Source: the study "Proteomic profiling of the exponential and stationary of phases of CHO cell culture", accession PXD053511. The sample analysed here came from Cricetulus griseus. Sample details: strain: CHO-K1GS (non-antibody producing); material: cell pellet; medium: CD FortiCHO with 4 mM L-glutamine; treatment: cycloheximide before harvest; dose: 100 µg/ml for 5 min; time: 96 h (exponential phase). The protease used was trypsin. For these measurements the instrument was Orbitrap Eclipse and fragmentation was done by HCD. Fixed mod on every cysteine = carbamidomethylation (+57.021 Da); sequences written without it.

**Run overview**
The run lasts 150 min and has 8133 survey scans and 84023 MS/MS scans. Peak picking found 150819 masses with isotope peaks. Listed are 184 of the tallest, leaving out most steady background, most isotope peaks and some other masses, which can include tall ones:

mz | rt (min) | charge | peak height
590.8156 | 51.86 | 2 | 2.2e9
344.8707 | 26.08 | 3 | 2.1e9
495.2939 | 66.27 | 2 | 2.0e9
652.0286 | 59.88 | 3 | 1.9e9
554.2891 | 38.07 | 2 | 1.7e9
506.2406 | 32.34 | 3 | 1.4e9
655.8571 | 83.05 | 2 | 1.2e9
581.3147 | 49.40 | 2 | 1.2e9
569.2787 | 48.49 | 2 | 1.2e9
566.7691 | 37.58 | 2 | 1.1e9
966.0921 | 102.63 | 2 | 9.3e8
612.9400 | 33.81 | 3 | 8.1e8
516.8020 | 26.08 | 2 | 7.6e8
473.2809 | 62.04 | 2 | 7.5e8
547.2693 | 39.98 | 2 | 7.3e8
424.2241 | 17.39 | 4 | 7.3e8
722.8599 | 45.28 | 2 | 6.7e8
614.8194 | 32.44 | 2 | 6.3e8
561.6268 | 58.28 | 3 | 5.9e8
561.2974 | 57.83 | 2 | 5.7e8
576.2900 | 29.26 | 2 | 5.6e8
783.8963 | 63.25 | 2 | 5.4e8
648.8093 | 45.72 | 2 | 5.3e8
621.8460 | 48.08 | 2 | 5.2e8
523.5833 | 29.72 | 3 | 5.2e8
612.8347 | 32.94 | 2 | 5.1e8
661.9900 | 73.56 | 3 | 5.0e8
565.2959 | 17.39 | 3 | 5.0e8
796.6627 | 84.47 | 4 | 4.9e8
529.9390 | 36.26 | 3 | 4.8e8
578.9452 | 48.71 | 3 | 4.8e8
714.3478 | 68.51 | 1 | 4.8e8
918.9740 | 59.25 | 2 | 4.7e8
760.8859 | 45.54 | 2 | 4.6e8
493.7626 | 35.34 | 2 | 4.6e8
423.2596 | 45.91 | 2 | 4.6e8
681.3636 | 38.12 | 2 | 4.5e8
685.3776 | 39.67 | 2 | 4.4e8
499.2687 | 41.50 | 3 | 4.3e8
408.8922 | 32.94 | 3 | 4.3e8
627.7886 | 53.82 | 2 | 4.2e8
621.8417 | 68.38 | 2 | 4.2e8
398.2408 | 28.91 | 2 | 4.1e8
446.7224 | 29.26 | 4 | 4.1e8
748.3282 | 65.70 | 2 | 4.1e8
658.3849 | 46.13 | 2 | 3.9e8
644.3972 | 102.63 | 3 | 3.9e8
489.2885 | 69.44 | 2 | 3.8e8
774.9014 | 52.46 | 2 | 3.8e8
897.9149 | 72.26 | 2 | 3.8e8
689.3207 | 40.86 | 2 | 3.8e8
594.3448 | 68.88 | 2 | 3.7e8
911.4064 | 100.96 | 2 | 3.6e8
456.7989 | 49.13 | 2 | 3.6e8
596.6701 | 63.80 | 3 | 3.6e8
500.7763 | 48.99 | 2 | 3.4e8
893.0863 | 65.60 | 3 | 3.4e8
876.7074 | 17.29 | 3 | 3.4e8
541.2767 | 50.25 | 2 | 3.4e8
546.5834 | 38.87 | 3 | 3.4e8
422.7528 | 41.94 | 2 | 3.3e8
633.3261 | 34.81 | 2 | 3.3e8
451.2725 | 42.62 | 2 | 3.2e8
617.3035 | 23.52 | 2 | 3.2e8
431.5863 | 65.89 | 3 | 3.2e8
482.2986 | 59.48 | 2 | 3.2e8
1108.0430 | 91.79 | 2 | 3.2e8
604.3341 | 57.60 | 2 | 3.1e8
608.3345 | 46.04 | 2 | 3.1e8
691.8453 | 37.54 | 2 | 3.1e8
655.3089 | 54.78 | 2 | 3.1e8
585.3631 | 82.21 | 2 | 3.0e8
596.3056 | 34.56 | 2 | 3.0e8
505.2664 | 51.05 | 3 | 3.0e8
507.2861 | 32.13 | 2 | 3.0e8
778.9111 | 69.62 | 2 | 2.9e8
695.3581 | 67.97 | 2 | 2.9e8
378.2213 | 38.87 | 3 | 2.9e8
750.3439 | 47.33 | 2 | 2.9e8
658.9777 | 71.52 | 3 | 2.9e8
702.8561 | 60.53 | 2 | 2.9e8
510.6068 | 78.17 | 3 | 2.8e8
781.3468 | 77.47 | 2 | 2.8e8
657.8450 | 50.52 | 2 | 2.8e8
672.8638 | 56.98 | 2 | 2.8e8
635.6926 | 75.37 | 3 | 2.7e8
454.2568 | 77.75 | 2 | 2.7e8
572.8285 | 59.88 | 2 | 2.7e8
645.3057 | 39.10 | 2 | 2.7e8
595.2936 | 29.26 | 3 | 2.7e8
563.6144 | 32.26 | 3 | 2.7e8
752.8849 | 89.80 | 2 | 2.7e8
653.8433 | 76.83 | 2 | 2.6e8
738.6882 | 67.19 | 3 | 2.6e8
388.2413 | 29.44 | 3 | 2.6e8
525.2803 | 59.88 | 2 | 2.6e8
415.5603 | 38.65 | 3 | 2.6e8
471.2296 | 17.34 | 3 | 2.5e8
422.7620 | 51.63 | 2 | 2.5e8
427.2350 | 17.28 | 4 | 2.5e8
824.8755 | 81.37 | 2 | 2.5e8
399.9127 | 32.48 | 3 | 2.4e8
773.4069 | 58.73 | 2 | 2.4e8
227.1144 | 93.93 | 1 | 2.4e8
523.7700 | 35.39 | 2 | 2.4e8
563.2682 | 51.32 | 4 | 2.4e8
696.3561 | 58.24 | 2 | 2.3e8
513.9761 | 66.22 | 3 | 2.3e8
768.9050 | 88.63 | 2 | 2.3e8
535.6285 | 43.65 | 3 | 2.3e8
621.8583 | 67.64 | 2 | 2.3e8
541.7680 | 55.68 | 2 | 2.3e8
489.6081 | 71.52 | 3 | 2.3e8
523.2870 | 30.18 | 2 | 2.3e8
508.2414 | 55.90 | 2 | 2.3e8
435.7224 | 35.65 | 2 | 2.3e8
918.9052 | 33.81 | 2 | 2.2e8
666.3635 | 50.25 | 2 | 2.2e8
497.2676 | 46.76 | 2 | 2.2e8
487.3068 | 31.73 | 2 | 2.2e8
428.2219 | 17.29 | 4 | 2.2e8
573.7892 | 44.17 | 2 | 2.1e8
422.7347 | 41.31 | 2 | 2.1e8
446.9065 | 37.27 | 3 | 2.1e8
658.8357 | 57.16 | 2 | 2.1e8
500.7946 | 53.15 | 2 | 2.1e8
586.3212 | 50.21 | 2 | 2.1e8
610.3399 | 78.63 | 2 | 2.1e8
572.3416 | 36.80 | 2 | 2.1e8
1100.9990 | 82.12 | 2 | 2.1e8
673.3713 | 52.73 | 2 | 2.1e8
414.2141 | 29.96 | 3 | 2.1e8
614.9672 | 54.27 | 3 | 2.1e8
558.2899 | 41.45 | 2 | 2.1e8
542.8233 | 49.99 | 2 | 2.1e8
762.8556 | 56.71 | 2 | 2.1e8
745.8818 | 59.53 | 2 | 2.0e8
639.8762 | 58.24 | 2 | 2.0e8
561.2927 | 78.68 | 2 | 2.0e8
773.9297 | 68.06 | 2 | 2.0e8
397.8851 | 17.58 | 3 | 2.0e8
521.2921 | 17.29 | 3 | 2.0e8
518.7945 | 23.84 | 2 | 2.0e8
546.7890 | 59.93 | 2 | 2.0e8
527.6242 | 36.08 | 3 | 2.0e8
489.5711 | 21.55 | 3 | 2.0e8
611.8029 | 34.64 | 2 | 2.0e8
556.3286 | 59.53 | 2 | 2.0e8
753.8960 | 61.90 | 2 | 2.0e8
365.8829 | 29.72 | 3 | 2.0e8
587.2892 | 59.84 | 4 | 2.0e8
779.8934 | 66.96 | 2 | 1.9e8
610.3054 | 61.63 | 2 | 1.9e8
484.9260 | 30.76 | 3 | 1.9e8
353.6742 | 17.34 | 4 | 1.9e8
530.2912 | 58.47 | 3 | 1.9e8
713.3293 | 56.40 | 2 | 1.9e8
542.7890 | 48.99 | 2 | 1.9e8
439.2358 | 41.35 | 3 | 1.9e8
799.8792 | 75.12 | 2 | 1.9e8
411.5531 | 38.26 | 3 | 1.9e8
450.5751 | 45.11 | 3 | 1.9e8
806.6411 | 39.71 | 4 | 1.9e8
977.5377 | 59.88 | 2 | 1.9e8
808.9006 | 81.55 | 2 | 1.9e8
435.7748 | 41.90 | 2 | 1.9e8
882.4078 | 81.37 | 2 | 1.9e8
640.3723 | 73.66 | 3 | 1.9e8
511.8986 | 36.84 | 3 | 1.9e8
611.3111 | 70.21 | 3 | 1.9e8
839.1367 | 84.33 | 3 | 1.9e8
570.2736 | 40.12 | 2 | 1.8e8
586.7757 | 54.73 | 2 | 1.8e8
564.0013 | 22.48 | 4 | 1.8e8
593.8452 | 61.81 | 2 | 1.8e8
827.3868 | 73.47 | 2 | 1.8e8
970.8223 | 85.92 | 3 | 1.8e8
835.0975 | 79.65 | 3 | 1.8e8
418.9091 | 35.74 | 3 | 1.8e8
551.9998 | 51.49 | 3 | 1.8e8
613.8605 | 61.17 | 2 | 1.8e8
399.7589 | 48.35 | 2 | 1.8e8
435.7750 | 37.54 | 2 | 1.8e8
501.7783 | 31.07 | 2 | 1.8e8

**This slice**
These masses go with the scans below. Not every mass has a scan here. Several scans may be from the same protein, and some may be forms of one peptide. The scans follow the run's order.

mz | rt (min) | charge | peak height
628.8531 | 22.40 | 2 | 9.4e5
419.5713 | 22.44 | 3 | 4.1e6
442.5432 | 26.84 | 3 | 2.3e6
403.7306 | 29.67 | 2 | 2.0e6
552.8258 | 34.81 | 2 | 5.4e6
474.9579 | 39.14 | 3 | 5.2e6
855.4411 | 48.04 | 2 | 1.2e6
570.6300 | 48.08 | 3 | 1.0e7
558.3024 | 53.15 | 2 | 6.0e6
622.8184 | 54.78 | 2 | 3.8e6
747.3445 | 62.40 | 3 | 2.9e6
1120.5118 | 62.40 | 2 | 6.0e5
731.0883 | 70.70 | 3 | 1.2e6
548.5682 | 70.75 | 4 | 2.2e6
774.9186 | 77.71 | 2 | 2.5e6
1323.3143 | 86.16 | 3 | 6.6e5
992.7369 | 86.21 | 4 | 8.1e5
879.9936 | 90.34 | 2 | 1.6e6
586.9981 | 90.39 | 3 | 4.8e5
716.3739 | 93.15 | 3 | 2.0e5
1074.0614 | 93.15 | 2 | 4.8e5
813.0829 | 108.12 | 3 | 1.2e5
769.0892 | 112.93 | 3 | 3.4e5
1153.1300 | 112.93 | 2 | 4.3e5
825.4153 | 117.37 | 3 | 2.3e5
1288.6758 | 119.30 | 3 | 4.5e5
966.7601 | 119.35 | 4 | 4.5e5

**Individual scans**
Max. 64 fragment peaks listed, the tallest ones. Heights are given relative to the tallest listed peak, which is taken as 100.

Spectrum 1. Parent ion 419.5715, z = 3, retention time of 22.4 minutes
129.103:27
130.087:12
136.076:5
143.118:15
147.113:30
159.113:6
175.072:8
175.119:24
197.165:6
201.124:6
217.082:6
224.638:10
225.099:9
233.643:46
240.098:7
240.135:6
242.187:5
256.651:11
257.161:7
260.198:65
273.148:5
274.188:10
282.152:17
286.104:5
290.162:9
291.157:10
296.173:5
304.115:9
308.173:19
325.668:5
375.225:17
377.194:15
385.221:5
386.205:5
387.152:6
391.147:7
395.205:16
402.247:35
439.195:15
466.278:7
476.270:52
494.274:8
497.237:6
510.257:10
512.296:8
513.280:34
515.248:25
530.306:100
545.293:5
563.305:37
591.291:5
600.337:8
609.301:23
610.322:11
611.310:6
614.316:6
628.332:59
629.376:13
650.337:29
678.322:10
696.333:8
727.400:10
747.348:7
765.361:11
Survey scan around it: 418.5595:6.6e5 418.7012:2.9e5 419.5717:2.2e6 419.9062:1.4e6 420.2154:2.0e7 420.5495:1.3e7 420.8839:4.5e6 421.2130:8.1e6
Possible peptides: {"KQEELVQQVR": "99%"}
Source protein: Methyl-CpG-binding domain protein 3 isoform X3 (Mbd3, A0A9J7G3E0)
Fragment assignments:
530.306 → y4
628.332 → b5
402.247 → y3
513.280 → y4-17
515.248 → b4
175.119 → y1
629.376 → y5
610.322 → b5-18
274.188 → y2
727.400 → b6
600.337 → a5
512.296 → y4-18
257.161 → b2
240.135 → b2-17
387.152 → int(QEE)
497.237 → b4-18
611.310 → b5-17
386.205 → b3
385.221 → y3-17
Another precursor seems to contribute: GIHSVDSSTDIK, 3+, precursor 420.21. Ions: y1 147.113, y2 260.198, b3 308.173, y3 375.225, b4 395.205, y4 476.270, b5 494.274, y5 563.305, b6 609.301, y6 650.337, b7 696.333, y7 765.361

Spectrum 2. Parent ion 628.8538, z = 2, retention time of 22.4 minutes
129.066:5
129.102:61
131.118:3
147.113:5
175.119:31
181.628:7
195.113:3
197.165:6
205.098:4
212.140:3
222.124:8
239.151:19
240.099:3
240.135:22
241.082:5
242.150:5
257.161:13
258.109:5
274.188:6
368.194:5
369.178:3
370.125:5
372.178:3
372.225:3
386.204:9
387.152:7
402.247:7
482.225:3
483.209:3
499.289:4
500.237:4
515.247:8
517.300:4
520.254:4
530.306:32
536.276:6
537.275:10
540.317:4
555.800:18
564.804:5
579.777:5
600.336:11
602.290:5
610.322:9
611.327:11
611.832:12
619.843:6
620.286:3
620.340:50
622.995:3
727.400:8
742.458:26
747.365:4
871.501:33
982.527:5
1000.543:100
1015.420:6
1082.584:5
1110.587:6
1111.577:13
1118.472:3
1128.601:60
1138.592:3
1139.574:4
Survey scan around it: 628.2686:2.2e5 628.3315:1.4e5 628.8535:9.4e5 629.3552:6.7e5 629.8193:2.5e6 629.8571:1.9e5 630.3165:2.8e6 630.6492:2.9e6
The same neutral mass as scan 1, in a different charge state and at about the same time. Shared peaks include that scan's b2, b3, b4, b6, y1, y2, y3 and y4.
Possible peptides: {"KQEELVQQVR": "99%"}
Source protein: Methyl-CpG-binding domain protein 3 isoform X3 (Mbd3, A0A9J7G3E0)
Fragment assignments:
1000.543 → y8
1128.601 → y9
620.340 → p-17^2+
871.501 → y7
530.306 → y4
175.119 → y1
742.458 → y6
240.135 → b2-17
239.151 → b2-18
555.800 → y9-18^2+
257.161 → b2
1111.577 → y9-17
610.322 → b5-18
386.204 → b3
727.400 → b6
515.247 → b4
402.247 → y3
387.152 → int(QEE)
274.188 → y2
1110.587 → y9-18
619.843 → p-18^2+
368.194 → b3-18
564.804 → y9^2+
258.109 → int(QE)
1082.584 → b9
982.527 → y8-18
500.237 → int(QEEL)
372.178 → int(EEL)
240.099 → int(QE-18)
369.178 → b3-17

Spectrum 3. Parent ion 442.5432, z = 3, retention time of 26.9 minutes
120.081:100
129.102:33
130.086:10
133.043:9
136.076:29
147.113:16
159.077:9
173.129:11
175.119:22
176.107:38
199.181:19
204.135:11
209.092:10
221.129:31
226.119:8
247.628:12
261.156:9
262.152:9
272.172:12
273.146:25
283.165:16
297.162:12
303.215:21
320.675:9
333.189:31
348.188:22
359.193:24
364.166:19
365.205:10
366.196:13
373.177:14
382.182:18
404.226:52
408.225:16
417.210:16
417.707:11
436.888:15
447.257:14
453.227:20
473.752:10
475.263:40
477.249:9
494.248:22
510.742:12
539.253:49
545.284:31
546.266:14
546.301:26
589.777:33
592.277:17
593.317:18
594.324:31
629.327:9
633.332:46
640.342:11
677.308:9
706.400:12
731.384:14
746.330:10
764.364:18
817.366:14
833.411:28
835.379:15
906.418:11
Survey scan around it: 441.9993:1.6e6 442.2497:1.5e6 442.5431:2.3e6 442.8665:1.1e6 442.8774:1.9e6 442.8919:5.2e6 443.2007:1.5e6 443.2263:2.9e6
Possible peptides: {"FTGDSSHFVSGGK": "99%"}
Source protein: WD repeat-containing protein 18 (I79_009208, G3HF54)
Fragment assignments:
120.081 → F immonium
539.253 → y11^2+
589.777 → y12^2+
129.102 → y1-18
594.324 → y6
221.129 → a2
348.188 → y4
453.227 → y9^2+
147.113 → y1
447.257 → y5
731.384 → y7
366.196 → y7^2+
510.742 → y10^2+
204.135 → y2
130.086 → y1-17
261.156 → y3
Another precursor seems to contribute: ARHEVLLISAEQDKR, 4+, precursor 442.00. Ions: y1 175.119, y2 303.215, b3 365.205, b4 494.248, y4 546.301, b5 593.317, b6 706.400, y7 833.411

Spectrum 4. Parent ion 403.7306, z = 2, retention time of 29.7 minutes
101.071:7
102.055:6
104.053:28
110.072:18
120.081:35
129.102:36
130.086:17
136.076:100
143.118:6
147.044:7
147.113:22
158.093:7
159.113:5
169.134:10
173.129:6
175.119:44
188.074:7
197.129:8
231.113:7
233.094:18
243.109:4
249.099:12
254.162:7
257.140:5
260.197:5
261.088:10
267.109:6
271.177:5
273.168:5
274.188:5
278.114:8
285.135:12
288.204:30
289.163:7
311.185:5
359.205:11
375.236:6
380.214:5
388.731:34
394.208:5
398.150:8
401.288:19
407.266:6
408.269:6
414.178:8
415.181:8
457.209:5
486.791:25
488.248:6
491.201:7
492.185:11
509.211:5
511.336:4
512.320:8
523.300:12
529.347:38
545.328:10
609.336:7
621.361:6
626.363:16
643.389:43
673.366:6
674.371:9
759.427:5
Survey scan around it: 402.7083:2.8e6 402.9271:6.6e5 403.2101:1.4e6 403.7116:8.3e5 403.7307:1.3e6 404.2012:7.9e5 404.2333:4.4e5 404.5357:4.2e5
Possible peptides: not identified

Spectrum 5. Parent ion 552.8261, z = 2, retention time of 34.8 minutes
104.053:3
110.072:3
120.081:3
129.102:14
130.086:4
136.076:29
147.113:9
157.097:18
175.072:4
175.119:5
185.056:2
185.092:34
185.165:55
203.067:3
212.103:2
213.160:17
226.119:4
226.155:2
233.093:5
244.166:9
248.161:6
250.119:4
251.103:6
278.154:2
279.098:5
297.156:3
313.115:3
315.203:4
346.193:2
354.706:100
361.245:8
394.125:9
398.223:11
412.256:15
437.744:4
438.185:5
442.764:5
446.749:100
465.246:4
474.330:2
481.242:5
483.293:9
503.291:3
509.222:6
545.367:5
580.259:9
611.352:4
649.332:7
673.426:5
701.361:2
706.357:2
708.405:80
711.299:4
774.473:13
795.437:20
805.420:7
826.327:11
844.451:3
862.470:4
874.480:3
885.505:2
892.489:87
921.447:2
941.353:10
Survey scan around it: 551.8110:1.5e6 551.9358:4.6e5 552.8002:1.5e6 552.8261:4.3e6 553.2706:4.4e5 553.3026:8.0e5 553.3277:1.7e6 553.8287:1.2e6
Possible peptides: {"VIPSPQAPAPK": "99%"}
Source protein: Coiled-coil domain-containing protein 86 (Ccdc86, G3IE01)
Fragment assignments:
354.706 → y7^2+
446.749 → y9^2+
892.489 → y9
708.405 → y7
185.165 → a2
185.092 → int(PS)
795.437 → y8
157.097 → int(PS-28)
213.160 → b2
412.256 → y4
129.102 → y1-18
398.223 → y8^2+
483.293 → y5
244.166 → y2
147.113 → y1
481.242 → int(PSPQA)
465.246 → int(PQAPA)
611.352 → y6
315.203 → y3
226.119 → int(PQ)
130.086 → y1-17
437.744 → y9-18^2+
503.291 → y10^2+
874.480 → y9-18
297.156 → int(PQA)
844.451 → b9-17
346.193 → y7-17^2+
226.155 → y2-18
Another precursor seems to contribute: YDDMAACMK, 2+, precursor 552.71. Ions: y2 278.154, b2 279.098, b3 394.125, y3 438.185, y4 509.222, y5 580.259, y6 711.299, y7 826.327, y8 941.353

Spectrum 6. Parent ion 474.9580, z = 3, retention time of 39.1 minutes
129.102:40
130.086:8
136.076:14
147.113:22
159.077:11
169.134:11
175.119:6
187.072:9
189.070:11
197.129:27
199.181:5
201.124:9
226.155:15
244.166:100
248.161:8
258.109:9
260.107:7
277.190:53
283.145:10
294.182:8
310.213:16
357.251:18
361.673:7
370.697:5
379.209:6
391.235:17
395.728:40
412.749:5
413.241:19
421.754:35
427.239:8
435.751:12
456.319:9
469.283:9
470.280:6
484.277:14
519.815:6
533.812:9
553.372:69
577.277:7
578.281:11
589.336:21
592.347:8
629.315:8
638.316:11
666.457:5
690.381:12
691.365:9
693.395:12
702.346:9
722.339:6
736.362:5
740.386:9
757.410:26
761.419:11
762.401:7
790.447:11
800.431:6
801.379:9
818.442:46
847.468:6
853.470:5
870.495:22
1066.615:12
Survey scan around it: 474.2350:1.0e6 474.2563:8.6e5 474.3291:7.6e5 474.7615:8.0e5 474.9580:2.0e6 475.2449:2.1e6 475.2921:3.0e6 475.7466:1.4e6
Possible peptides: {"KLKEEELPVIPK": "99%"}
Source protein: Coiled-coil domain-containing protein 86 (Ccdc86, G3IE01)
Fragment assignments:
244.166 → y2
553.372 → y5
277.190 → y5^2+
129.102 → y1-18
197.129 → int(PV)
757.410 → b6
870.495 → b7
147.113 → y1
357.251 → y3
310.213 → int(LPV)
226.155 → y2-18
484.277 → b8^2+
435.751 → b7^2+
1066.615 → b9
169.134 → int(PV-28)
469.283 → p-17^3+
533.812 → b9^2+
456.319 → y4
740.386 → b6-17
130.086 → y1-17
427.239 → b7-17^2+
379.209 → b6^2+
370.697 → b6-17^2+
666.457 → y6
853.470 → b7-17
Another precursor seems to contribute: MGATPTPFK, 2+, precursor 475.24. Ions: b2 189.070, b3 260.107, y2 294.182, y3 391.235, y5 589.336, y6 690.381, y7 761.419, y8 818.442

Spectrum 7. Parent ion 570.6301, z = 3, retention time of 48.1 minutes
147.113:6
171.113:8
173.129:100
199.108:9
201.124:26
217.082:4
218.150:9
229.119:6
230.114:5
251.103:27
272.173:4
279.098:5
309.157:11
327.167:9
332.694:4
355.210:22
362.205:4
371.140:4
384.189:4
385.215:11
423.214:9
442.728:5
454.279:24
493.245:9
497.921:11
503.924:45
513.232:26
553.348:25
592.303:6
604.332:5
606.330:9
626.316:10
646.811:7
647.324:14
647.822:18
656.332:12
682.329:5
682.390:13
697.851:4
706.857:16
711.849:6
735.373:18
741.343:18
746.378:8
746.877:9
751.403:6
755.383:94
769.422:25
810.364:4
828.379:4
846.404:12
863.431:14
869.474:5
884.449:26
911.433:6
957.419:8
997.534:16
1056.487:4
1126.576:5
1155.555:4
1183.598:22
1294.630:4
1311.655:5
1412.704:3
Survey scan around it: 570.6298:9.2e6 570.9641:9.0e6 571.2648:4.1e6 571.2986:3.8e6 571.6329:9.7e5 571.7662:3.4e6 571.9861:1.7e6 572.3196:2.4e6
Possible peptides: {"SLPTQGELDSEVVHAK": "99%"}
Source protein: Coiled-coil domain-containing protein 86 (Ccdc86, G3IE01)
Fragment assignments:
173.129 → a2
755.383 → y14^2+
503.924 → y14^3+
884.449 → y8
513.232 → int(PTQGE)
201.124 → b2
769.422 → y7
553.348 → y5
454.279 → y4
1183.598 → y11
355.210 → y3
647.822 → y12-17^2+
706.857 → y13^2+
997.534 → y9
647.324 → y12-18^2+
682.390 → y6
656.332 → y12^2+
385.215 → y7^2+
309.157 → int(PTQ-18)
626.316 → int(PTQGEL)
199.108 → int(PT)
327.167 → int(PTQ)
746.877 → y14-18^2+ isotope
218.150 → y2
746.378 → y14-18^2+
171.113 → int(PT-28)
592.303 → y11^2+
229.119 → int(LD)
147.113 → y1
230.114 → int(TQ)
1126.576 → y10
1311.655 → y12
442.728 → y8^2+
1294.630 → y12-17
384.189 → int(PTQG)
332.694 → y6-18^2+
697.851 → y13-18^2+
217.082 → int(SE)
1412.704 → y13
Another precursor seems to contribute: DYQELMNTK, 2+, precursor 571.26. Ions: b2 279.098, y3 362.205, y4 493.245, y5 606.330, y6 735.373, y7 863.431

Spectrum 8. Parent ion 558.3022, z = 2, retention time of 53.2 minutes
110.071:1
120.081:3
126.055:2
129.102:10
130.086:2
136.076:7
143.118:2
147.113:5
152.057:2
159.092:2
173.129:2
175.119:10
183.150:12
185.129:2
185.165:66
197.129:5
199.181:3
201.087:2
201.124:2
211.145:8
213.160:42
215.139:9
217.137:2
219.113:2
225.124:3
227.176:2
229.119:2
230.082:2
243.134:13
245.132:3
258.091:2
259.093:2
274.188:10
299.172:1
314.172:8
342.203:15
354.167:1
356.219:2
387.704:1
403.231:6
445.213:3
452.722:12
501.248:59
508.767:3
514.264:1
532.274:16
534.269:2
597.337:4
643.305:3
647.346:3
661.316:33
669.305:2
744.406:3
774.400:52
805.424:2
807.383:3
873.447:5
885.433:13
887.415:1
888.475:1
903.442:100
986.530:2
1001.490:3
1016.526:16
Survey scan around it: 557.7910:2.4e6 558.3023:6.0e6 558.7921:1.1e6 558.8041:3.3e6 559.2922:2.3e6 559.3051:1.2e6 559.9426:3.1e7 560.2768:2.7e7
Possible peptides: {"VLELEEEVR": "99%"}
Source protein: WD repeat-containing protein 18 (I79_009208, G3HF54)
Fragment assignments:
903.442 → y7
185.165 → a2
774.400 → y6
213.160 → b2
661.316 → y5
1016.526 → y8
532.274 → y4
342.203 → b3
243.134 → int(LE)
885.433 → y7-18
175.119 → y1
274.188 → y2
215.139 → int(LE-28)
403.231 → y3
643.305 → y5-18
508.767 → y8^2+
225.124 → int(LE-18)
356.219 → int(LEL)
201.124 → int(EV-28)
259.093 → int(EE)
229.119 → int(EV)
514.264 → y4-18
387.704 → y6^2+

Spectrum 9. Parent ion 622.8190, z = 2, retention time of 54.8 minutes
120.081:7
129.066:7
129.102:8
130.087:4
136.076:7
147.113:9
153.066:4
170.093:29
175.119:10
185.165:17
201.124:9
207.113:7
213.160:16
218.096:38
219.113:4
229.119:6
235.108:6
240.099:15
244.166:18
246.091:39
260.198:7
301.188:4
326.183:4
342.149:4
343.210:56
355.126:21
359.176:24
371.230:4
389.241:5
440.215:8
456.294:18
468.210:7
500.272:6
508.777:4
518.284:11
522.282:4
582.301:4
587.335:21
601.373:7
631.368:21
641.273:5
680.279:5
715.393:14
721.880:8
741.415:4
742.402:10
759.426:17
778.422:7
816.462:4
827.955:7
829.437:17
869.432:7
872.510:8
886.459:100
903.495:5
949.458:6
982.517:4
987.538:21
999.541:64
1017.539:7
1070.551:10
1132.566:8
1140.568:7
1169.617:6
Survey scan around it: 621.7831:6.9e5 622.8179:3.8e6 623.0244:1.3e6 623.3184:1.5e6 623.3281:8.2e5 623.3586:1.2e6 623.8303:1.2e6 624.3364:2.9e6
Possible peptides: {"NMLGNQMLPAR": "99%"}
Source protein: WD repeat-containing protein 18 (I79_009208, G3HF54)
Fragment assignments:
886.459 → y8
999.541 → y9
343.210 → y3
246.091 → b2
218.096 → a2
359.176 → b3
587.335 → y5
456.294 → y4
829.437 → y7
715.393 → y6
175.119 → y1
869.432 → y8-17
500.272 → y9^2+
641.273 → b6-17
982.517 → y9-17
326.183 → y3-17
342.149 → b3-17

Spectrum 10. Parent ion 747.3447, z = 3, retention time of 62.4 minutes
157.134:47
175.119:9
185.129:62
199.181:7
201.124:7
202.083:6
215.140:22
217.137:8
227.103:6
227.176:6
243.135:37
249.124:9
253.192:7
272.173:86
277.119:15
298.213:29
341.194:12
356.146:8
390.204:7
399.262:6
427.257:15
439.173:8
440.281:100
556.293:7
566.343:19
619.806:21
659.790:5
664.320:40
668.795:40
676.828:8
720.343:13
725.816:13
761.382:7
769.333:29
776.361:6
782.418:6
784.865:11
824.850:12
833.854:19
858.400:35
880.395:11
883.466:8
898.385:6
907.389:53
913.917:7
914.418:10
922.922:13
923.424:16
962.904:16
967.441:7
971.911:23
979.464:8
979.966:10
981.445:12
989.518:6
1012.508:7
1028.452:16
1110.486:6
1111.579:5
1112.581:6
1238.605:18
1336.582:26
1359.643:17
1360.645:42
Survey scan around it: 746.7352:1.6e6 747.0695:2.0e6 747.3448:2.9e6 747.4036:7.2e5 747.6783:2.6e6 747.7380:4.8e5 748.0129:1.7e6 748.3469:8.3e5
Possible peptides: {"ALLEFESNPEETSEPKS[Phospho]PR": "99%"}
Source protein: Coiled-coil domain-containing protein 86 (Ccdc86, G3IE01)
Fragment assignments:
272.173 → y2
185.129 → b2
907.389 → y15^2+
157.134 → a2
664.320 → y5
668.795 → y11^2+
243.135 → int(LE)
858.400 → y15-98^2+
769.333 → y13^2+
298.213 → b3
1336.582 → y11
971.911 → y16^2+
215.140 → int(LE-28)
619.806 → y11-98^2+
566.343 → y5-98
833.854 → y14^2+
1238.605 → y11-98
1028.452 → y17^2+
962.904 → y16-18^2+
923.424 → y16-98^2+ isotope
277.119 → int(EF)
427.257 → b4
720.343 → y13-98^2+
725.816 → y12^2+
922.922 → y16-98^2+
341.194 → y3-98
981.445 → y8
824.850 → y14-18^2+
784.865 → y14-98^2+
880.395 → y7
979.966 → y17-98^2+ isotope
175.119 → y1
249.124 → int(EF-28)
676.828 → y12-98^2+
356.146 → int(PEE)
883.466 → y8-98
439.173 → y3
979.464 → y17-98^2+
1012.508 → y9-98
390.204 → int(LEF)
199.181 → int(LL-28)
1110.486 → y9
399.262 → a4
202.083 → int(SN)
227.103 → int(PE)
898.385 → y15-18^2+
227.176 → int(LL)
782.418 → y7-98
659.790 → y11-18^2+

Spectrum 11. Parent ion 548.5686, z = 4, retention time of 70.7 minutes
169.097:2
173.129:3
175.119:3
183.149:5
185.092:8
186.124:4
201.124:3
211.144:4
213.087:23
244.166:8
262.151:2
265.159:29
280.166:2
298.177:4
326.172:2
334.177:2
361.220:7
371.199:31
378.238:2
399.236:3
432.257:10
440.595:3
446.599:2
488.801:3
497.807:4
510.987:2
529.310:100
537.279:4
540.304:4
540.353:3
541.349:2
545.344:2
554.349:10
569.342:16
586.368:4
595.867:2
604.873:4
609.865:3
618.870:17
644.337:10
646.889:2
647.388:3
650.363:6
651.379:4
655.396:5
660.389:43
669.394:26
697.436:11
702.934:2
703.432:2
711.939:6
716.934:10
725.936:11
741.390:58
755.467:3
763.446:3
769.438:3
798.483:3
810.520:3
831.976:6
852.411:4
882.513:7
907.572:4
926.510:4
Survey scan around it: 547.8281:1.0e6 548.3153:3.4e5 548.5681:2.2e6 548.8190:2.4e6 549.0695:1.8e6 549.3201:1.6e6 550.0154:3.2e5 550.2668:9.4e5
Possible peptides: {"RLEGLKPLSLETLPDPAVSR": "99%"}
Source protein: Coiled-coil domain-containing protein 86 (Ccdc86, G3IE01)
Fragment assignments:
529.310 → y5
741.390 → y7
660.389 → b12-18^2+
371.199 → y7^2+
265.159 → y5^2+
669.394 → b12^2+
213.087 → int(PD)
618.870 → b11^2+
569.342 → b5
725.936 → b13^2+
697.436 → b6
716.934 → b13-18^2+
432.257 → y4
554.349 → b10^2+
644.337 → y6
185.092 → int(PD-28)
361.220 → y3
831.976 → b15^2+
183.149 → int(PL-28)
540.304 → int(PLSLE)
497.807 → b9^2+
211.144 → int(PL)
298.177 → int(PLS)
907.572 → b8
609.865 → b11-18^2+
175.119 → y1
399.236 → b3
488.801 → b9-18^2+
201.124 → int(LS)
173.129 → int(LS-28)
262.151 → y2
545.344 → b10-18^2+
169.097 → int(PA)
326.172 → int(LPD)
446.599 → b12^3+
541.349 → a5
280.166 → int(PLS-18)

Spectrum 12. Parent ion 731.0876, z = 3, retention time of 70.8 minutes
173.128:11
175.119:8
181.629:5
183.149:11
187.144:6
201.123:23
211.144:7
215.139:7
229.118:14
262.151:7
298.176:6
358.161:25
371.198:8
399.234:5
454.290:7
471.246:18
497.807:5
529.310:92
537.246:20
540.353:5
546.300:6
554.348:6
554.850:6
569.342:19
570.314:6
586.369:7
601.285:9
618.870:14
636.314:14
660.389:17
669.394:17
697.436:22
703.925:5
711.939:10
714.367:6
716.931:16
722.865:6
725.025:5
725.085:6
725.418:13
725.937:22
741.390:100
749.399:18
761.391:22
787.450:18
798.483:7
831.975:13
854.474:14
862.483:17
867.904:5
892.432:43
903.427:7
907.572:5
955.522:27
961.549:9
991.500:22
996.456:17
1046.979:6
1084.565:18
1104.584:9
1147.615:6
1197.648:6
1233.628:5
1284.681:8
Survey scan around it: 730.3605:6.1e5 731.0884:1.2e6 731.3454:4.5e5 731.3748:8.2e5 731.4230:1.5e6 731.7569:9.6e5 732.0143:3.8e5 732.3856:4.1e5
Same neutral mass as scan 11, in a different charge state and at about the same time. The peaks in common include that scan's b12^2+, b13^2+, b15^2+, y1, y2, y5, y7 and y7^2+.
Possible peptides: {"RLEGLKPLSLETLPDPAVSR": "99%"}
Source protein: Coiled-coil domain-containing protein 86 (Ccdc86, G3IE01)
Fragment assignments:
741.390 → y7
529.310 → y5
955.522 → y9
201.123 → int(LS)
697.436 → b6
725.937 → b13^2+
569.342 → b5
1084.565 → y10
669.394 → b12^2+
660.389 → b12-18^2+
716.931 → b13-18^2+
854.474 → y8
618.870 → b11^2+
831.975 → b15^2+
725.418 → p-17^3+
173.128 → int(LS-28)
183.149 → int(PL-28)
371.198 → y7^2+
175.119 → y1
1284.681 → y12
211.144 → int(PL)
454.290 → b8^2+
215.139 → int(TL)
262.151 → y2
554.850 → b10^2+ isotope
554.348 → b10^2+
725.085 → p-18^3+
298.176 → int(PLS)
1197.648 → y11
187.144 → int(TL-28)
399.234 → b3
907.572 → b8
497.807 → b9^2+

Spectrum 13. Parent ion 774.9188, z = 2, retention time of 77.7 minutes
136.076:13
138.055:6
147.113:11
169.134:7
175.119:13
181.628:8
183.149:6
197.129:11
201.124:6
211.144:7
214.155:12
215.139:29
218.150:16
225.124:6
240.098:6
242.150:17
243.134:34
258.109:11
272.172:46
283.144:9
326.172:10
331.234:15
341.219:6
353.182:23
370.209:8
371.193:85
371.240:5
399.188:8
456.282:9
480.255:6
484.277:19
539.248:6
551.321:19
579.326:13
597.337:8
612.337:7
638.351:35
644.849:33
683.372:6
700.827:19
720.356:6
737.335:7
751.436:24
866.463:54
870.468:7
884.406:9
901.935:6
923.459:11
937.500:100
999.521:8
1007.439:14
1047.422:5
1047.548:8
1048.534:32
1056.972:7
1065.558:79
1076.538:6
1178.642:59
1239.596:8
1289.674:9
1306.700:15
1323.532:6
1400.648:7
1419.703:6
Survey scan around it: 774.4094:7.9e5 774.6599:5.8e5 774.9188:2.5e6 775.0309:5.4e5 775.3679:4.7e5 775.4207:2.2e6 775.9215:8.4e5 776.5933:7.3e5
Possible peptides: {"LEQLQADLSGYLAK": "99%"}
Source protein: WD repeat-containing protein 18 (I79_009208, G3HF54)
Fragment assignments:
937.500 → y9
371.193 → b3
1065.558 → y10
1178.642 → y11
866.463 → y8
638.351 → y6
243.134 → b2
644.849 → y12-18^2+
1048.534 → y10-17
215.139 → a2
751.436 → y7
353.182 → b3-18
551.321 → y5
484.277 → b4
242.150 → int(QL)
218.150 → y2
331.234 → y3
1306.700 → y12
136.076 → Y immonium
214.155 → int(QL-28)
258.109 → int(EQ)
147.113 → y1
456.282 → a4
1289.674 → y12-17
1047.548 → y10-18
370.209 → int(QLQ)
612.337 → b5
225.124 → b2-18
240.098 → int(EQ-18)
201.124 → y2-17
683.372 → b6

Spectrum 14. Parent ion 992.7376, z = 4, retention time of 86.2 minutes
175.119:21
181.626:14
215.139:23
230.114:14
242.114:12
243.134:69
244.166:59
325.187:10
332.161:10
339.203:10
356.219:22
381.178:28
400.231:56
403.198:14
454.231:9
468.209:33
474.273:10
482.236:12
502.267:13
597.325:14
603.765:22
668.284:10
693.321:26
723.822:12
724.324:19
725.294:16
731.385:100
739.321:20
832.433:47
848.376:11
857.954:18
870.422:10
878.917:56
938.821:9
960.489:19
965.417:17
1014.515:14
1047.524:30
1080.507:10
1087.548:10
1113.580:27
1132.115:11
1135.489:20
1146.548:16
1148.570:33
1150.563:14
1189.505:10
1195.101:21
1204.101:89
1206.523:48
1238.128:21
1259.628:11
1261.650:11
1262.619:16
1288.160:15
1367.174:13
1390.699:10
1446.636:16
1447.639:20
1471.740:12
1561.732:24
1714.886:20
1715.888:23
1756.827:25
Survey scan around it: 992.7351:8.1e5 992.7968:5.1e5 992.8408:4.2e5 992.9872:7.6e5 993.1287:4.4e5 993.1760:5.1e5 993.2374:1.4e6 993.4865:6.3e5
Possible peptides: {"ELIPGSPEPCPGQQAPGPEPSQPVQELTSQTPSFPQR": "90%"}
Source protein: Coiled-coil domain-containing protein 86 (Ccdc86, G3IE01)
Fragment assignments:
731.385 → y6
1204.101 → y22^2+
243.134 → b2
400.231 → y3
832.433 → y7
468.209 → int(PGSPE)
1148.570 → y10
1047.524 → y9
381.178 → int(PGPE)
1561.732 → b15
215.139 → a2
1715.888 → y15 isotope
356.219 → b3
1195.101 → y22-18^2+
175.119 → y1
1714.886 → y15
960.489 → y8
230.114 → int(QT)
597.325 → b6
242.114 → int(PGS)
482.236 → int(PGQQA)
1261.650 → y11
668.284 → int(PCPGQQ)
325.187 → int(QPV)
1390.699 → y12
1080.507 → b10
454.231 → int(PVQE)
Another precursor seems to contribute: YPAAVSTLQEMAPGTAFKPVIGDSSVDPK, 3+, precursor 992.84. Ions: y2 244.166, b3 332.161, b4 403.198, b5 502.267, y11 1113.580, b12 1262.619

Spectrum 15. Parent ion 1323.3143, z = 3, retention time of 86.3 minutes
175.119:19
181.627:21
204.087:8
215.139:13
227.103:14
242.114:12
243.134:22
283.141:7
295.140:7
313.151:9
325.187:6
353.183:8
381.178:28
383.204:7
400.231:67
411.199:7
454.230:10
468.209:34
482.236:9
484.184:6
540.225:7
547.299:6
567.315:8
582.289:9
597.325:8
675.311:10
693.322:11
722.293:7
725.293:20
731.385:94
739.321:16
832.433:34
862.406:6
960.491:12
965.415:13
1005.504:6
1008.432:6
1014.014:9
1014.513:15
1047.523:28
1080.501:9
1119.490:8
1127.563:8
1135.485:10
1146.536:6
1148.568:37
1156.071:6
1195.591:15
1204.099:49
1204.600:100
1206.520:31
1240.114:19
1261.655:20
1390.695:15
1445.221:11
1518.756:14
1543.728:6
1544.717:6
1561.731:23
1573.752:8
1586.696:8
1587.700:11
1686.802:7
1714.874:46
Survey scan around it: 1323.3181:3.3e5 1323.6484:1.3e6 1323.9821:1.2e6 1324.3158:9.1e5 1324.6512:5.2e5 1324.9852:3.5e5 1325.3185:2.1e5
Same neutral mass as scan 14, in a different charge state and at about the same time. Shared peaks include that scan's y7, y8, y9, y10, y11, y12, y15 and y22^2+.
Possible peptides: {"ELIPGSPEPCPGQQAPGPEPSQPVQELTSQTPSFPQR": "90%"}
Source protein: Coiled-coil domain-containing protein 86 (Ccdc86, G3IE01)
Fragment assignments:
1204.600 → y22^2+ isotope
731.385 → y6
400.231 → y3
1204.099 → y22^2+
1714.874 → y15
1148.568 → y10
468.209 → int(PGSPE)
832.433 → y7
381.178 → int(PGPE)
1047.523 → y9
1561.731 → b15
243.134 → b2
1261.655 → y11
175.119 → y1
1195.591 → y22-17^2+
1014.513 → y18^2+ isotope
1390.695 → y12
1518.756 → y13
227.103 → int(PE)
215.139 → a2
242.114 → int(PGS)
960.491 → y8
454.230 → int(PVQE)
482.236 → int(PGQQA)
313.151 → int(PSQ)
1014.014 → y18^2+
1080.501 → b10
567.315 → int(PVQEL)
597.325 → b6
295.140 → int(PSQ-18)
411.199 → int(PGQQ)
283.141 → int(PGQ)
540.225 → int(PCPGQ)
383.204 → y3-17
547.299 → y4
1544.717 → b15-17
1005.504 → y18-17^2+
325.187 → int(QPV)
484.184 → int(PEPC)
1543.728 → b15-18

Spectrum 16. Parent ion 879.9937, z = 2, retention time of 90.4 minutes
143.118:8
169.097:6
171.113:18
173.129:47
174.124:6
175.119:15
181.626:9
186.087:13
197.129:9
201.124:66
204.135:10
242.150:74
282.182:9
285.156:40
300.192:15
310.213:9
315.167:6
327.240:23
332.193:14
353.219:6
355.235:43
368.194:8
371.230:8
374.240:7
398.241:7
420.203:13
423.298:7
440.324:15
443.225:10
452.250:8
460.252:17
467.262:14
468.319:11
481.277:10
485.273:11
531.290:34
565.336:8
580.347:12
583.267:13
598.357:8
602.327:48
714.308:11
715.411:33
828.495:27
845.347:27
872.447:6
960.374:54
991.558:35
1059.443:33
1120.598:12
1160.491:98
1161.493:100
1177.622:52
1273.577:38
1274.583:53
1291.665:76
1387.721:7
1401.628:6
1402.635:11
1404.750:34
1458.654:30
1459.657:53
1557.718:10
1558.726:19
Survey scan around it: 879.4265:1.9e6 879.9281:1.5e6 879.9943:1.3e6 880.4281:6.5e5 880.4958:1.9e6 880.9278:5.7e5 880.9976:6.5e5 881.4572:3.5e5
Possible peptides: {"GLALLNGEYLLAAQQGK": "99%"}
Source protein: WD repeat-containing protein 18 (I79_009208, G3HF54)
Fragment assignments:
1291.665 → y12
242.150 → b3
1177.622 → y11
602.327 → y6
355.235 → b4
285.156 → int(LNG)
991.558 → y9
531.290 → y5
1404.750 → y13
715.411 → y7
828.495 → y8
327.240 → a4
171.113 → b2
460.252 → y4
440.324 → a5
332.193 → y3
1120.598 → y10
468.319 → b5
204.135 → y2
443.225 → y4-17
565.336 → b6-17
143.118 → a2
1387.721 → y13-17
398.241 → int(LLNG)
315.167 → y3-17
Another precursor seems to contribute: TVVGQITVDMMYGGMR, 2+, precursor 879.43. Ions: y1 175.119, b2 201.124, b3 300.192, y4 420.203, b5 485.273, y5 583.267, b6 598.357, y6 714.308, y7 845.347, y8 960.374, y9 1059.443, y10 1160.491, y11 1273.577, y12 1401.628, y13 1458.654, y14 1557.718

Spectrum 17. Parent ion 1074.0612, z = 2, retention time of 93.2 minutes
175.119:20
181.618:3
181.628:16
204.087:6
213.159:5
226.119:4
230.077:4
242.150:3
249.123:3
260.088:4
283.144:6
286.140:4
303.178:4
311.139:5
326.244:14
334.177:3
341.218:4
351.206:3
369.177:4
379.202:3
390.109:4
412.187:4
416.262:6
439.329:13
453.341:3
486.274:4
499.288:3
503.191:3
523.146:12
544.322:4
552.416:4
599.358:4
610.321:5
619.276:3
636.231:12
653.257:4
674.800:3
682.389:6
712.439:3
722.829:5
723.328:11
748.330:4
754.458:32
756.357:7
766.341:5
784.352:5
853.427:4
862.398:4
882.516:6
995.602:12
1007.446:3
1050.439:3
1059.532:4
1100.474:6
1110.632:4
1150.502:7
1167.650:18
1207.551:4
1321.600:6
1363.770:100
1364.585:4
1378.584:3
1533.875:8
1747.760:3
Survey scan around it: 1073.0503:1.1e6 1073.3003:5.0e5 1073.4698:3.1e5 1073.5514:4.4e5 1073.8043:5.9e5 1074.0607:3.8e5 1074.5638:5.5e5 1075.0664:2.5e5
Possible peptides: {"YFTSDGLPVGDLQPLQIQR": "99%"}
Source protein: Mdm2, transformed 3T3 cell double minute p53 binding protein (Mtbp, A0A8C2QJE6)
Fragment assignments:
1363.770 → y12
754.458 → y6
175.119 → y1
1167.650 → y10
995.602 → y8
1533.875 → y14
756.357 → a7
283.144 → a2
682.389 → y12^2+
416.262 → y3
882.516 → y7
610.321 → int(PVGDLQ)
311.139 → b2
766.341 → b7-18
784.352 → b7
226.119 → int(QP)
369.177 → int(PVGD)
653.257 → b6-18
260.088 → int(SDG)
544.322 → y4
412.187 → b3
286.140 → int(DGL)
1110.632 → y9
303.178 → y2
242.150 → int(LQ)
249.123 → int(FT)

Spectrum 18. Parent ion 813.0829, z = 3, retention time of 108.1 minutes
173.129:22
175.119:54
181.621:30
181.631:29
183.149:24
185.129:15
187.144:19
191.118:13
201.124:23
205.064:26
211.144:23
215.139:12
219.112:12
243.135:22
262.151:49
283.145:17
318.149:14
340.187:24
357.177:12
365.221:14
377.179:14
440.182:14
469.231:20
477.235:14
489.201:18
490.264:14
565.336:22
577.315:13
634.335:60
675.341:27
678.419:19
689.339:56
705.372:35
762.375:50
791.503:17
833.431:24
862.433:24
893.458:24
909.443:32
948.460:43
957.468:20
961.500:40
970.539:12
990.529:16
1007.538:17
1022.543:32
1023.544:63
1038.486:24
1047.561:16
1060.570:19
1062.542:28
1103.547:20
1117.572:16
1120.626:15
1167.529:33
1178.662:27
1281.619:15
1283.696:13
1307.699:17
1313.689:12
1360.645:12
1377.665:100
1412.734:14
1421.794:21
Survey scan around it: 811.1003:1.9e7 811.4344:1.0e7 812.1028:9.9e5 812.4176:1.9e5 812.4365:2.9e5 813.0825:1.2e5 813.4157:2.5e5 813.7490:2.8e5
Possible peptides: {"IAEYLSANVVPLEEFSNAIDSR": "99%"}
Source protein: Mdm2, transformed 3T3 cell double minute p53 binding protein (Mtbp, A0A8C2QJE6)
Fragment assignments:
1377.665 → y12
689.339 → y12^2+
175.119 → y1
762.375 → y7
262.151 → y2
961.500 → b9
1167.529 → y10
909.443 → y8
1062.542 → y19^2+
675.341 → y6
862.433 → b8
1038.486 → y9
340.187 → int(PLE)
469.231 → int(PLEE)
1060.570 → b10
185.129 → b2
477.235 → b4
490.264 → y4
377.179 → y3
1360.645 → y12-17

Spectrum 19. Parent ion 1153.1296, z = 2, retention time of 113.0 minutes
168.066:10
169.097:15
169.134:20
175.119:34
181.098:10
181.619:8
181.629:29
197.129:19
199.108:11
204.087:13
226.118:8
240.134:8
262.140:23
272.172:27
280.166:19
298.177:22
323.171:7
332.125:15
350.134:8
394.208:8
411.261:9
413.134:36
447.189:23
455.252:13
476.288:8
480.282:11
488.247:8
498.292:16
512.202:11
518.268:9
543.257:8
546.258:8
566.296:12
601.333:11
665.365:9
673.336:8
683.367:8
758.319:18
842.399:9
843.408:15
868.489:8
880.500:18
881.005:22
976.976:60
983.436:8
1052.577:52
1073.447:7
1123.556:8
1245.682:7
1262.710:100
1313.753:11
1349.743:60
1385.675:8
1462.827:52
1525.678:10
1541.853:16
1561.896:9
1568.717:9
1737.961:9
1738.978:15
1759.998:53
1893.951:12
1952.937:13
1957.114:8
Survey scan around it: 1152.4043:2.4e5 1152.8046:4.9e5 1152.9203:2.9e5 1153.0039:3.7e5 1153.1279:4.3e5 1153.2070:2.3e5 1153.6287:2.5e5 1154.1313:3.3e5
Possible peptides: {"DSFPVPTVLSPLPSPAVLSEPR": "99%"}
Source protein: Mdm2, transformed 3T3 cell double minute p53 binding protein (Mtbp, A0A8C2QJE6)
Fragment assignments:
1262.710 → y12
1349.743 → y13
1759.998 → y17
1462.827 → y14
1052.577 → y10
175.119 → y1
272.172 → y2
447.189 → b4
881.005 → y17^2+ isotope
298.177 → int(VPT)
169.134 → int(PV-28)
197.129 → int(PV)
280.166 → int(VPT-18)
880.500 → y17^2+
498.292 → int(PTVLS)
332.125 → b3-18
169.097 → int(PA)
601.333 → y5
199.108 → int(PT)
181.098 → int(PT-18)
411.261 → int(PTVL)
1561.896 → y15
488.247 → y4
546.258 → b5
868.489 → y8
350.134 → b3
683.367 → y6-17
1245.682 → y12-17

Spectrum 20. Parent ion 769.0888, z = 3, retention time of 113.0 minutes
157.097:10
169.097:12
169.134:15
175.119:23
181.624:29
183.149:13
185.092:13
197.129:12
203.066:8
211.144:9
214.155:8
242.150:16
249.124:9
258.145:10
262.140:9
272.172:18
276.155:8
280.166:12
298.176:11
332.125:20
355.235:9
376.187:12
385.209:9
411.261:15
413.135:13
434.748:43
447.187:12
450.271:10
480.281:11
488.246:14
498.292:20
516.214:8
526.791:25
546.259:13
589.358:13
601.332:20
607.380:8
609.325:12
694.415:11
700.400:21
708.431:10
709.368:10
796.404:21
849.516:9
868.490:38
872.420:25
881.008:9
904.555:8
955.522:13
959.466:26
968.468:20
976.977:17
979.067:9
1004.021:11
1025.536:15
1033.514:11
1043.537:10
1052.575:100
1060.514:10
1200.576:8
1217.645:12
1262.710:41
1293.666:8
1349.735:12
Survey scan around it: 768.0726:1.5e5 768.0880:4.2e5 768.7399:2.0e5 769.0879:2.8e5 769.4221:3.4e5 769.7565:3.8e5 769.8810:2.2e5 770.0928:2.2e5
The same neutral mass as scan 19, at another charge and at about the same time. The peaks in common include that scan's y1, y2, y4, y5, y8, y10, y12 and y13.
Possible peptides: {"DSFPVPTVLSPLPSPAVLSEPR": "99%"}
Source protein: Mdm2, transformed 3T3 cell double minute p53 binding protein (Mtbp, A0A8C2QJE6)
Fragment assignments:
1052.575 → y10
434.748 → y8^2+
1262.710 → y12
868.490 → y8
526.791 → y10^2+
175.119 → y1
700.400 → y6
332.125 → b3-18
601.332 → y5
498.292 → int(PTVLS)
272.172 → y2
411.261 → int(PTVL)
169.134 → int(PV-28)
1025.536 → b10-18
488.246 → y4
185.092 → int(SP)
546.259 → b5
955.522 → y9
183.149 → int(PL-28)
280.166 → int(VPT-18)
169.097 → int(PA)
197.129 → int(PV)
1349.735 → y13
447.187 → b4
298.176 → int(VPT)
1043.537 → b10
157.097 → int(SP-28)
211.144 → int(PL)
607.380 → int(PVPTVL)
203.066 → b2

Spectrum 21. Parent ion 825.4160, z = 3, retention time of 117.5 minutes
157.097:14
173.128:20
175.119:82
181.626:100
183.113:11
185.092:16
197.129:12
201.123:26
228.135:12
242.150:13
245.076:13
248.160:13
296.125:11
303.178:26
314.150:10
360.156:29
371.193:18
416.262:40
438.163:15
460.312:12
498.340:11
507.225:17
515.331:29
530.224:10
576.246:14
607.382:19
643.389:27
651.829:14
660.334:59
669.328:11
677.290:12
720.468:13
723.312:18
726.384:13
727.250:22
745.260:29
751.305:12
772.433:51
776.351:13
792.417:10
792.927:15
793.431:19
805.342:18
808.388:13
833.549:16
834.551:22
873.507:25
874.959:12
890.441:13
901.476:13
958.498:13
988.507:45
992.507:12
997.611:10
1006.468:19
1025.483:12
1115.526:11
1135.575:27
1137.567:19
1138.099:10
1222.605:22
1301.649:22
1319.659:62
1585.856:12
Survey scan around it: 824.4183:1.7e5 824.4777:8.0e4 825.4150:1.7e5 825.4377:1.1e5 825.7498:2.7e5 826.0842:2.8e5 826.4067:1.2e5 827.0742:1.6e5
Possible peptides: {"LSFPFDFSTLPSFSEEQVLQR": "99%"}
Source protein: Mdm2, transformed 3T3 cell double minute p53 binding protein (Mtbp, A0A8C2QJE6)
Fragment assignments:
175.119 → y1
1319.659 → y11
660.334 → y11^2+
772.433 → y6
988.507 → y8
416.262 → y3
515.331 → y4
360.156 → int(PFD)
643.389 → y5
1135.575 → y9
201.123 → b2
303.178 → y2
1222.605 → y10
1301.649 → y11-18
173.128 → a2
1137.567 → y19^2+
507.225 → int(FPFD)
185.092 → int(PS)
157.097 → int(PS-28)
242.150 → int(LQ)
901.476 → y7
228.135 → int(QV)
183.113 → b2-18
Another precursor seems to contribute: LEQLNQYPDFNNYLIFVLTK, 3+, precursor 824.77. Ions: y2 248.160, b3 371.193, y4 460.312, y5 607.382, y6 720.468, y7 833.549

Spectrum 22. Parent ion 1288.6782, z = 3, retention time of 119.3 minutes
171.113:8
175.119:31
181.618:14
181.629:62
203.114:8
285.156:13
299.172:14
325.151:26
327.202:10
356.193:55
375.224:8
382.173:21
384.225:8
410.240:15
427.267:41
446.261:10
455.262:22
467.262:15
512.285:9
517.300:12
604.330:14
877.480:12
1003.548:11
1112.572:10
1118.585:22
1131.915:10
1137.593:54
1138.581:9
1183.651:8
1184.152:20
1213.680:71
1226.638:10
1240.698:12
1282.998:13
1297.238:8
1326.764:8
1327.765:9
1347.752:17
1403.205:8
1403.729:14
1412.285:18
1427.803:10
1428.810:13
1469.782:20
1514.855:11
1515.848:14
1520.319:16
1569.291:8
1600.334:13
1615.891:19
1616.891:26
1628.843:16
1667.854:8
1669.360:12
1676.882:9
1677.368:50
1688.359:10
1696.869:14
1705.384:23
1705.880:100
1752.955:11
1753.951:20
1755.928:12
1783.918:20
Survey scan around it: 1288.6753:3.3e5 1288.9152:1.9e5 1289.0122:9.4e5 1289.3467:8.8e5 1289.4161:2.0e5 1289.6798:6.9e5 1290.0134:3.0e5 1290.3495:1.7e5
Possible peptides: {"GLQGVGPGCTDETLLSAIASALHTSTLPITGQLSAAVEK": "90%"}
Source protein: Methyl-CpG-binding domain protein 3 isoform X3 (Mbd3, A0A9J7G3E0)
Fragment assignments:
1213.680 → y12
356.193 → b4
427.267 → a5
1616.891 → y16 isotope
1705.384 → y34^2+
455.262 → b5
1184.152 → y24^2+ isotope
1753.951 → y17 isotope
1615.891 → y16
604.330 → y6
1696.869 → y34-17^2+
1515.848 → y15 isotope
299.172 → b3
1428.810 → y14 isotope
285.156 → int(QGV)
1282.998 → p-17^3+
517.300 → y5
1752.955 → y17
1514.855 → y15
1003.548 → y10
446.261 → y4
1427.803 → y14
1676.882 → y33^2+
512.285 → b6
1327.765 → y13 isotope
1183.651 → y24^2+
375.224 → y3
171.113 → b2
1667.854 → y33-18^2+
1326.764 → y13

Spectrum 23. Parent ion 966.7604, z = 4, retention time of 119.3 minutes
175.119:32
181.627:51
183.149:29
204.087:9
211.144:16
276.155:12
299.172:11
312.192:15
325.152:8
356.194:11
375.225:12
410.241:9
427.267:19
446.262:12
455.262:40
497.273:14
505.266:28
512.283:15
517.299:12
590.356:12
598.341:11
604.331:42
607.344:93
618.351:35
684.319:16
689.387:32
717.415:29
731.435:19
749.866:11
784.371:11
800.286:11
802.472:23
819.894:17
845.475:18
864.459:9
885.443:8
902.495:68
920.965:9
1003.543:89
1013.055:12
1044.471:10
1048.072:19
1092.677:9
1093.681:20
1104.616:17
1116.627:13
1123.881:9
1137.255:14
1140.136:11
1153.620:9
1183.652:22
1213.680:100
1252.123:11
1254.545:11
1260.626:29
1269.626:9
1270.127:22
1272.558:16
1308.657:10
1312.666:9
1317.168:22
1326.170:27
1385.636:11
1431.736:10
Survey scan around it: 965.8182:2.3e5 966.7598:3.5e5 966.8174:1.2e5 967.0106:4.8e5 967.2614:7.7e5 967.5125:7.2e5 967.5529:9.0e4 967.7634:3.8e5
The same neutral mass as scan 22, in a different charge state and at about the same time. Recurring here: that scan's b6, y3, y4, y5, y6, y10, y12 and y24^2+.
Possible peptides: {"GLQGVGPGCTDETLLSAIASALHTSTLPITGQLSAAVEK": "99%"}
Source protein: Methyl-CpG-binding domain protein 3 isoform X3 (Mbd3, A0A9J7G3E0)
Fragment assignments:
1213.680 → y12
607.344 → y12^2+
1003.543 → y10
902.495 → y9
604.331 → y6
455.262 → b5
717.415 → y7
183.149 → int(LP-28)
1260.626 → b26-18^2+
1326.170 → b27^2+
1183.652 → y24^2+
1270.127 → b26^2+ isotope
1317.168 → b27-18^2+
1048.072 → y21^2+
427.267 → a5
845.475 → y8
1104.616 → y22^2+
1272.558 → b13
211.144 → int(LP)
312.192 → int(TLP)
512.283 → b6
1137.255 → y34^3+
497.273 → int(PITGQ)
1116.627 → y11
276.155 → y2
446.262 → y4
517.299 → y5
375.225 → y3
1140.136 → y23^2+
1254.545 → b13-18
598.341 → y12-18^2+
299.172 → b3
1385.636 → b14
356.194 → b4
1269.626 → b26^2+

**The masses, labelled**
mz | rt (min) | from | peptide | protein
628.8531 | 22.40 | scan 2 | KQEELVQQVR | Mbd3
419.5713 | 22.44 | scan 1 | KQEELVQQVR | Mbd3
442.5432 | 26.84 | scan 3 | FTGDSSHFVSGGK | WD repeat-containing protein 18 (G3HF54)
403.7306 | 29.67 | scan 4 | unknown | -
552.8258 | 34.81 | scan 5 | VIPSPQAPAPK | Ccdc86
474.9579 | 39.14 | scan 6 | KLKEEELPVIPK | Ccdc86
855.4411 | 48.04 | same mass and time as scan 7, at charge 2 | SLPTQGELDSEVVHAK | Ccdc86
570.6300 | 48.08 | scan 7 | SLPTQGELDSEVVHAK | Ccdc86
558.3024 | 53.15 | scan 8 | VLELEEEVR | WD repeat-containing protein 18 (G3HF54)
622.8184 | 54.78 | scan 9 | NMLGNQMLPAR | WD repeat-containing protein 18 (G3HF54)
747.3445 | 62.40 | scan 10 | ALLEFESNPEETSEPKS[Phospho]PR | Ccdc86
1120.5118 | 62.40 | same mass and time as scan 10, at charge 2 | ALLEFESNPEETSEPKS[Phospho]PR | Ccdc86
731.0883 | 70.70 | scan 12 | RLEGLKPLSLETLPDPAVSR | Ccdc86
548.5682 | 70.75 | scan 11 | RLEGLKPLSLETLPDPAVSR | Ccdc86
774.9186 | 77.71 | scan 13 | LEQLQADLSGYLAK | WD repeat-containing protein 18 (G3HF54)
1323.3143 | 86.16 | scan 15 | ELIPGSPEPCPGQQAPGPEPSQPVQELTSQTPSFPQR | Ccdc86
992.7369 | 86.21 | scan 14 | ELIPGSPEPCPGQQAPGPEPSQPVQELTSQTPSFPQR | Ccdc86
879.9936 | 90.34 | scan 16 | GLALLNGEYLLAAQQGK | WD repeat-containing protein 18 (G3HF54)
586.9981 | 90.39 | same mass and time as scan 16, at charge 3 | GLALLNGEYLLAAQQGK | WD repeat-containing protein 18 (G3HF54)
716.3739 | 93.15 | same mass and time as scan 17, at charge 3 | YFTSDGLPVGDLQPLQIQR | Mtbp
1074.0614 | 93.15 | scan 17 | YFTSDGLPVGDLQPLQIQR | Mtbp
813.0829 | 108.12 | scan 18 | IAEYLSANVVPLEEFSNAIDSR | Mtbp
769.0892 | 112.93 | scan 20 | DSFPVPTVLSPLPSPAVLSEPR | Mtbp
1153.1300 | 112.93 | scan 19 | DSFPVPTVLSPLPSPAVLSEPR | Mtbp
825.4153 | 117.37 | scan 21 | LSFPFDFSTLPSFSEEQVLQR | Mtbp
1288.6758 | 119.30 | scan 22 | GLQGVGPGCTDETLLSAIASALHTSTLPITGQLSAAVEK | Mbd3
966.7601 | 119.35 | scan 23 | GLQGVGPGCTDETLLSAIASALHTSTLPITGQLSAAVEK | Mbd3

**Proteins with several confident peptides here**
- Scans 1, 2, 22 and 23: 2 peptides of Methyl-CpG-binding domain protein 3 isoform X3 (Mbd3, A0A9J7G3E0). These scans cover residues 192-230 and 255-264 of its 313 residues.
- Scans 3, 8, 9, 13 and 16: 5 peptides of WD repeat-containing protein 18 (I79_009208, G3HF54). These scans cover residues 586-602, 672-684 and 919-952 of its 974 residues.
- Scans 5, 6, 7, 10, 11, 12, 14 and 15: 6 peptides of Coiled-coil domain-containing protein 86 (Ccdc86, G3IE01). These scans cover residues 10-29, 33-51, 114-166 and 190-212 of its 335 residues.
- Scans 17, 18, 19, 20 and 21: 4 peptides of Mdm2, transformed 3T3 cell double minute p53 binding protein (Mtbp, A0A8C2QJE6). These scans cover residues 216-237, 448-468, 612-630 and 697-718 of its 904 residues.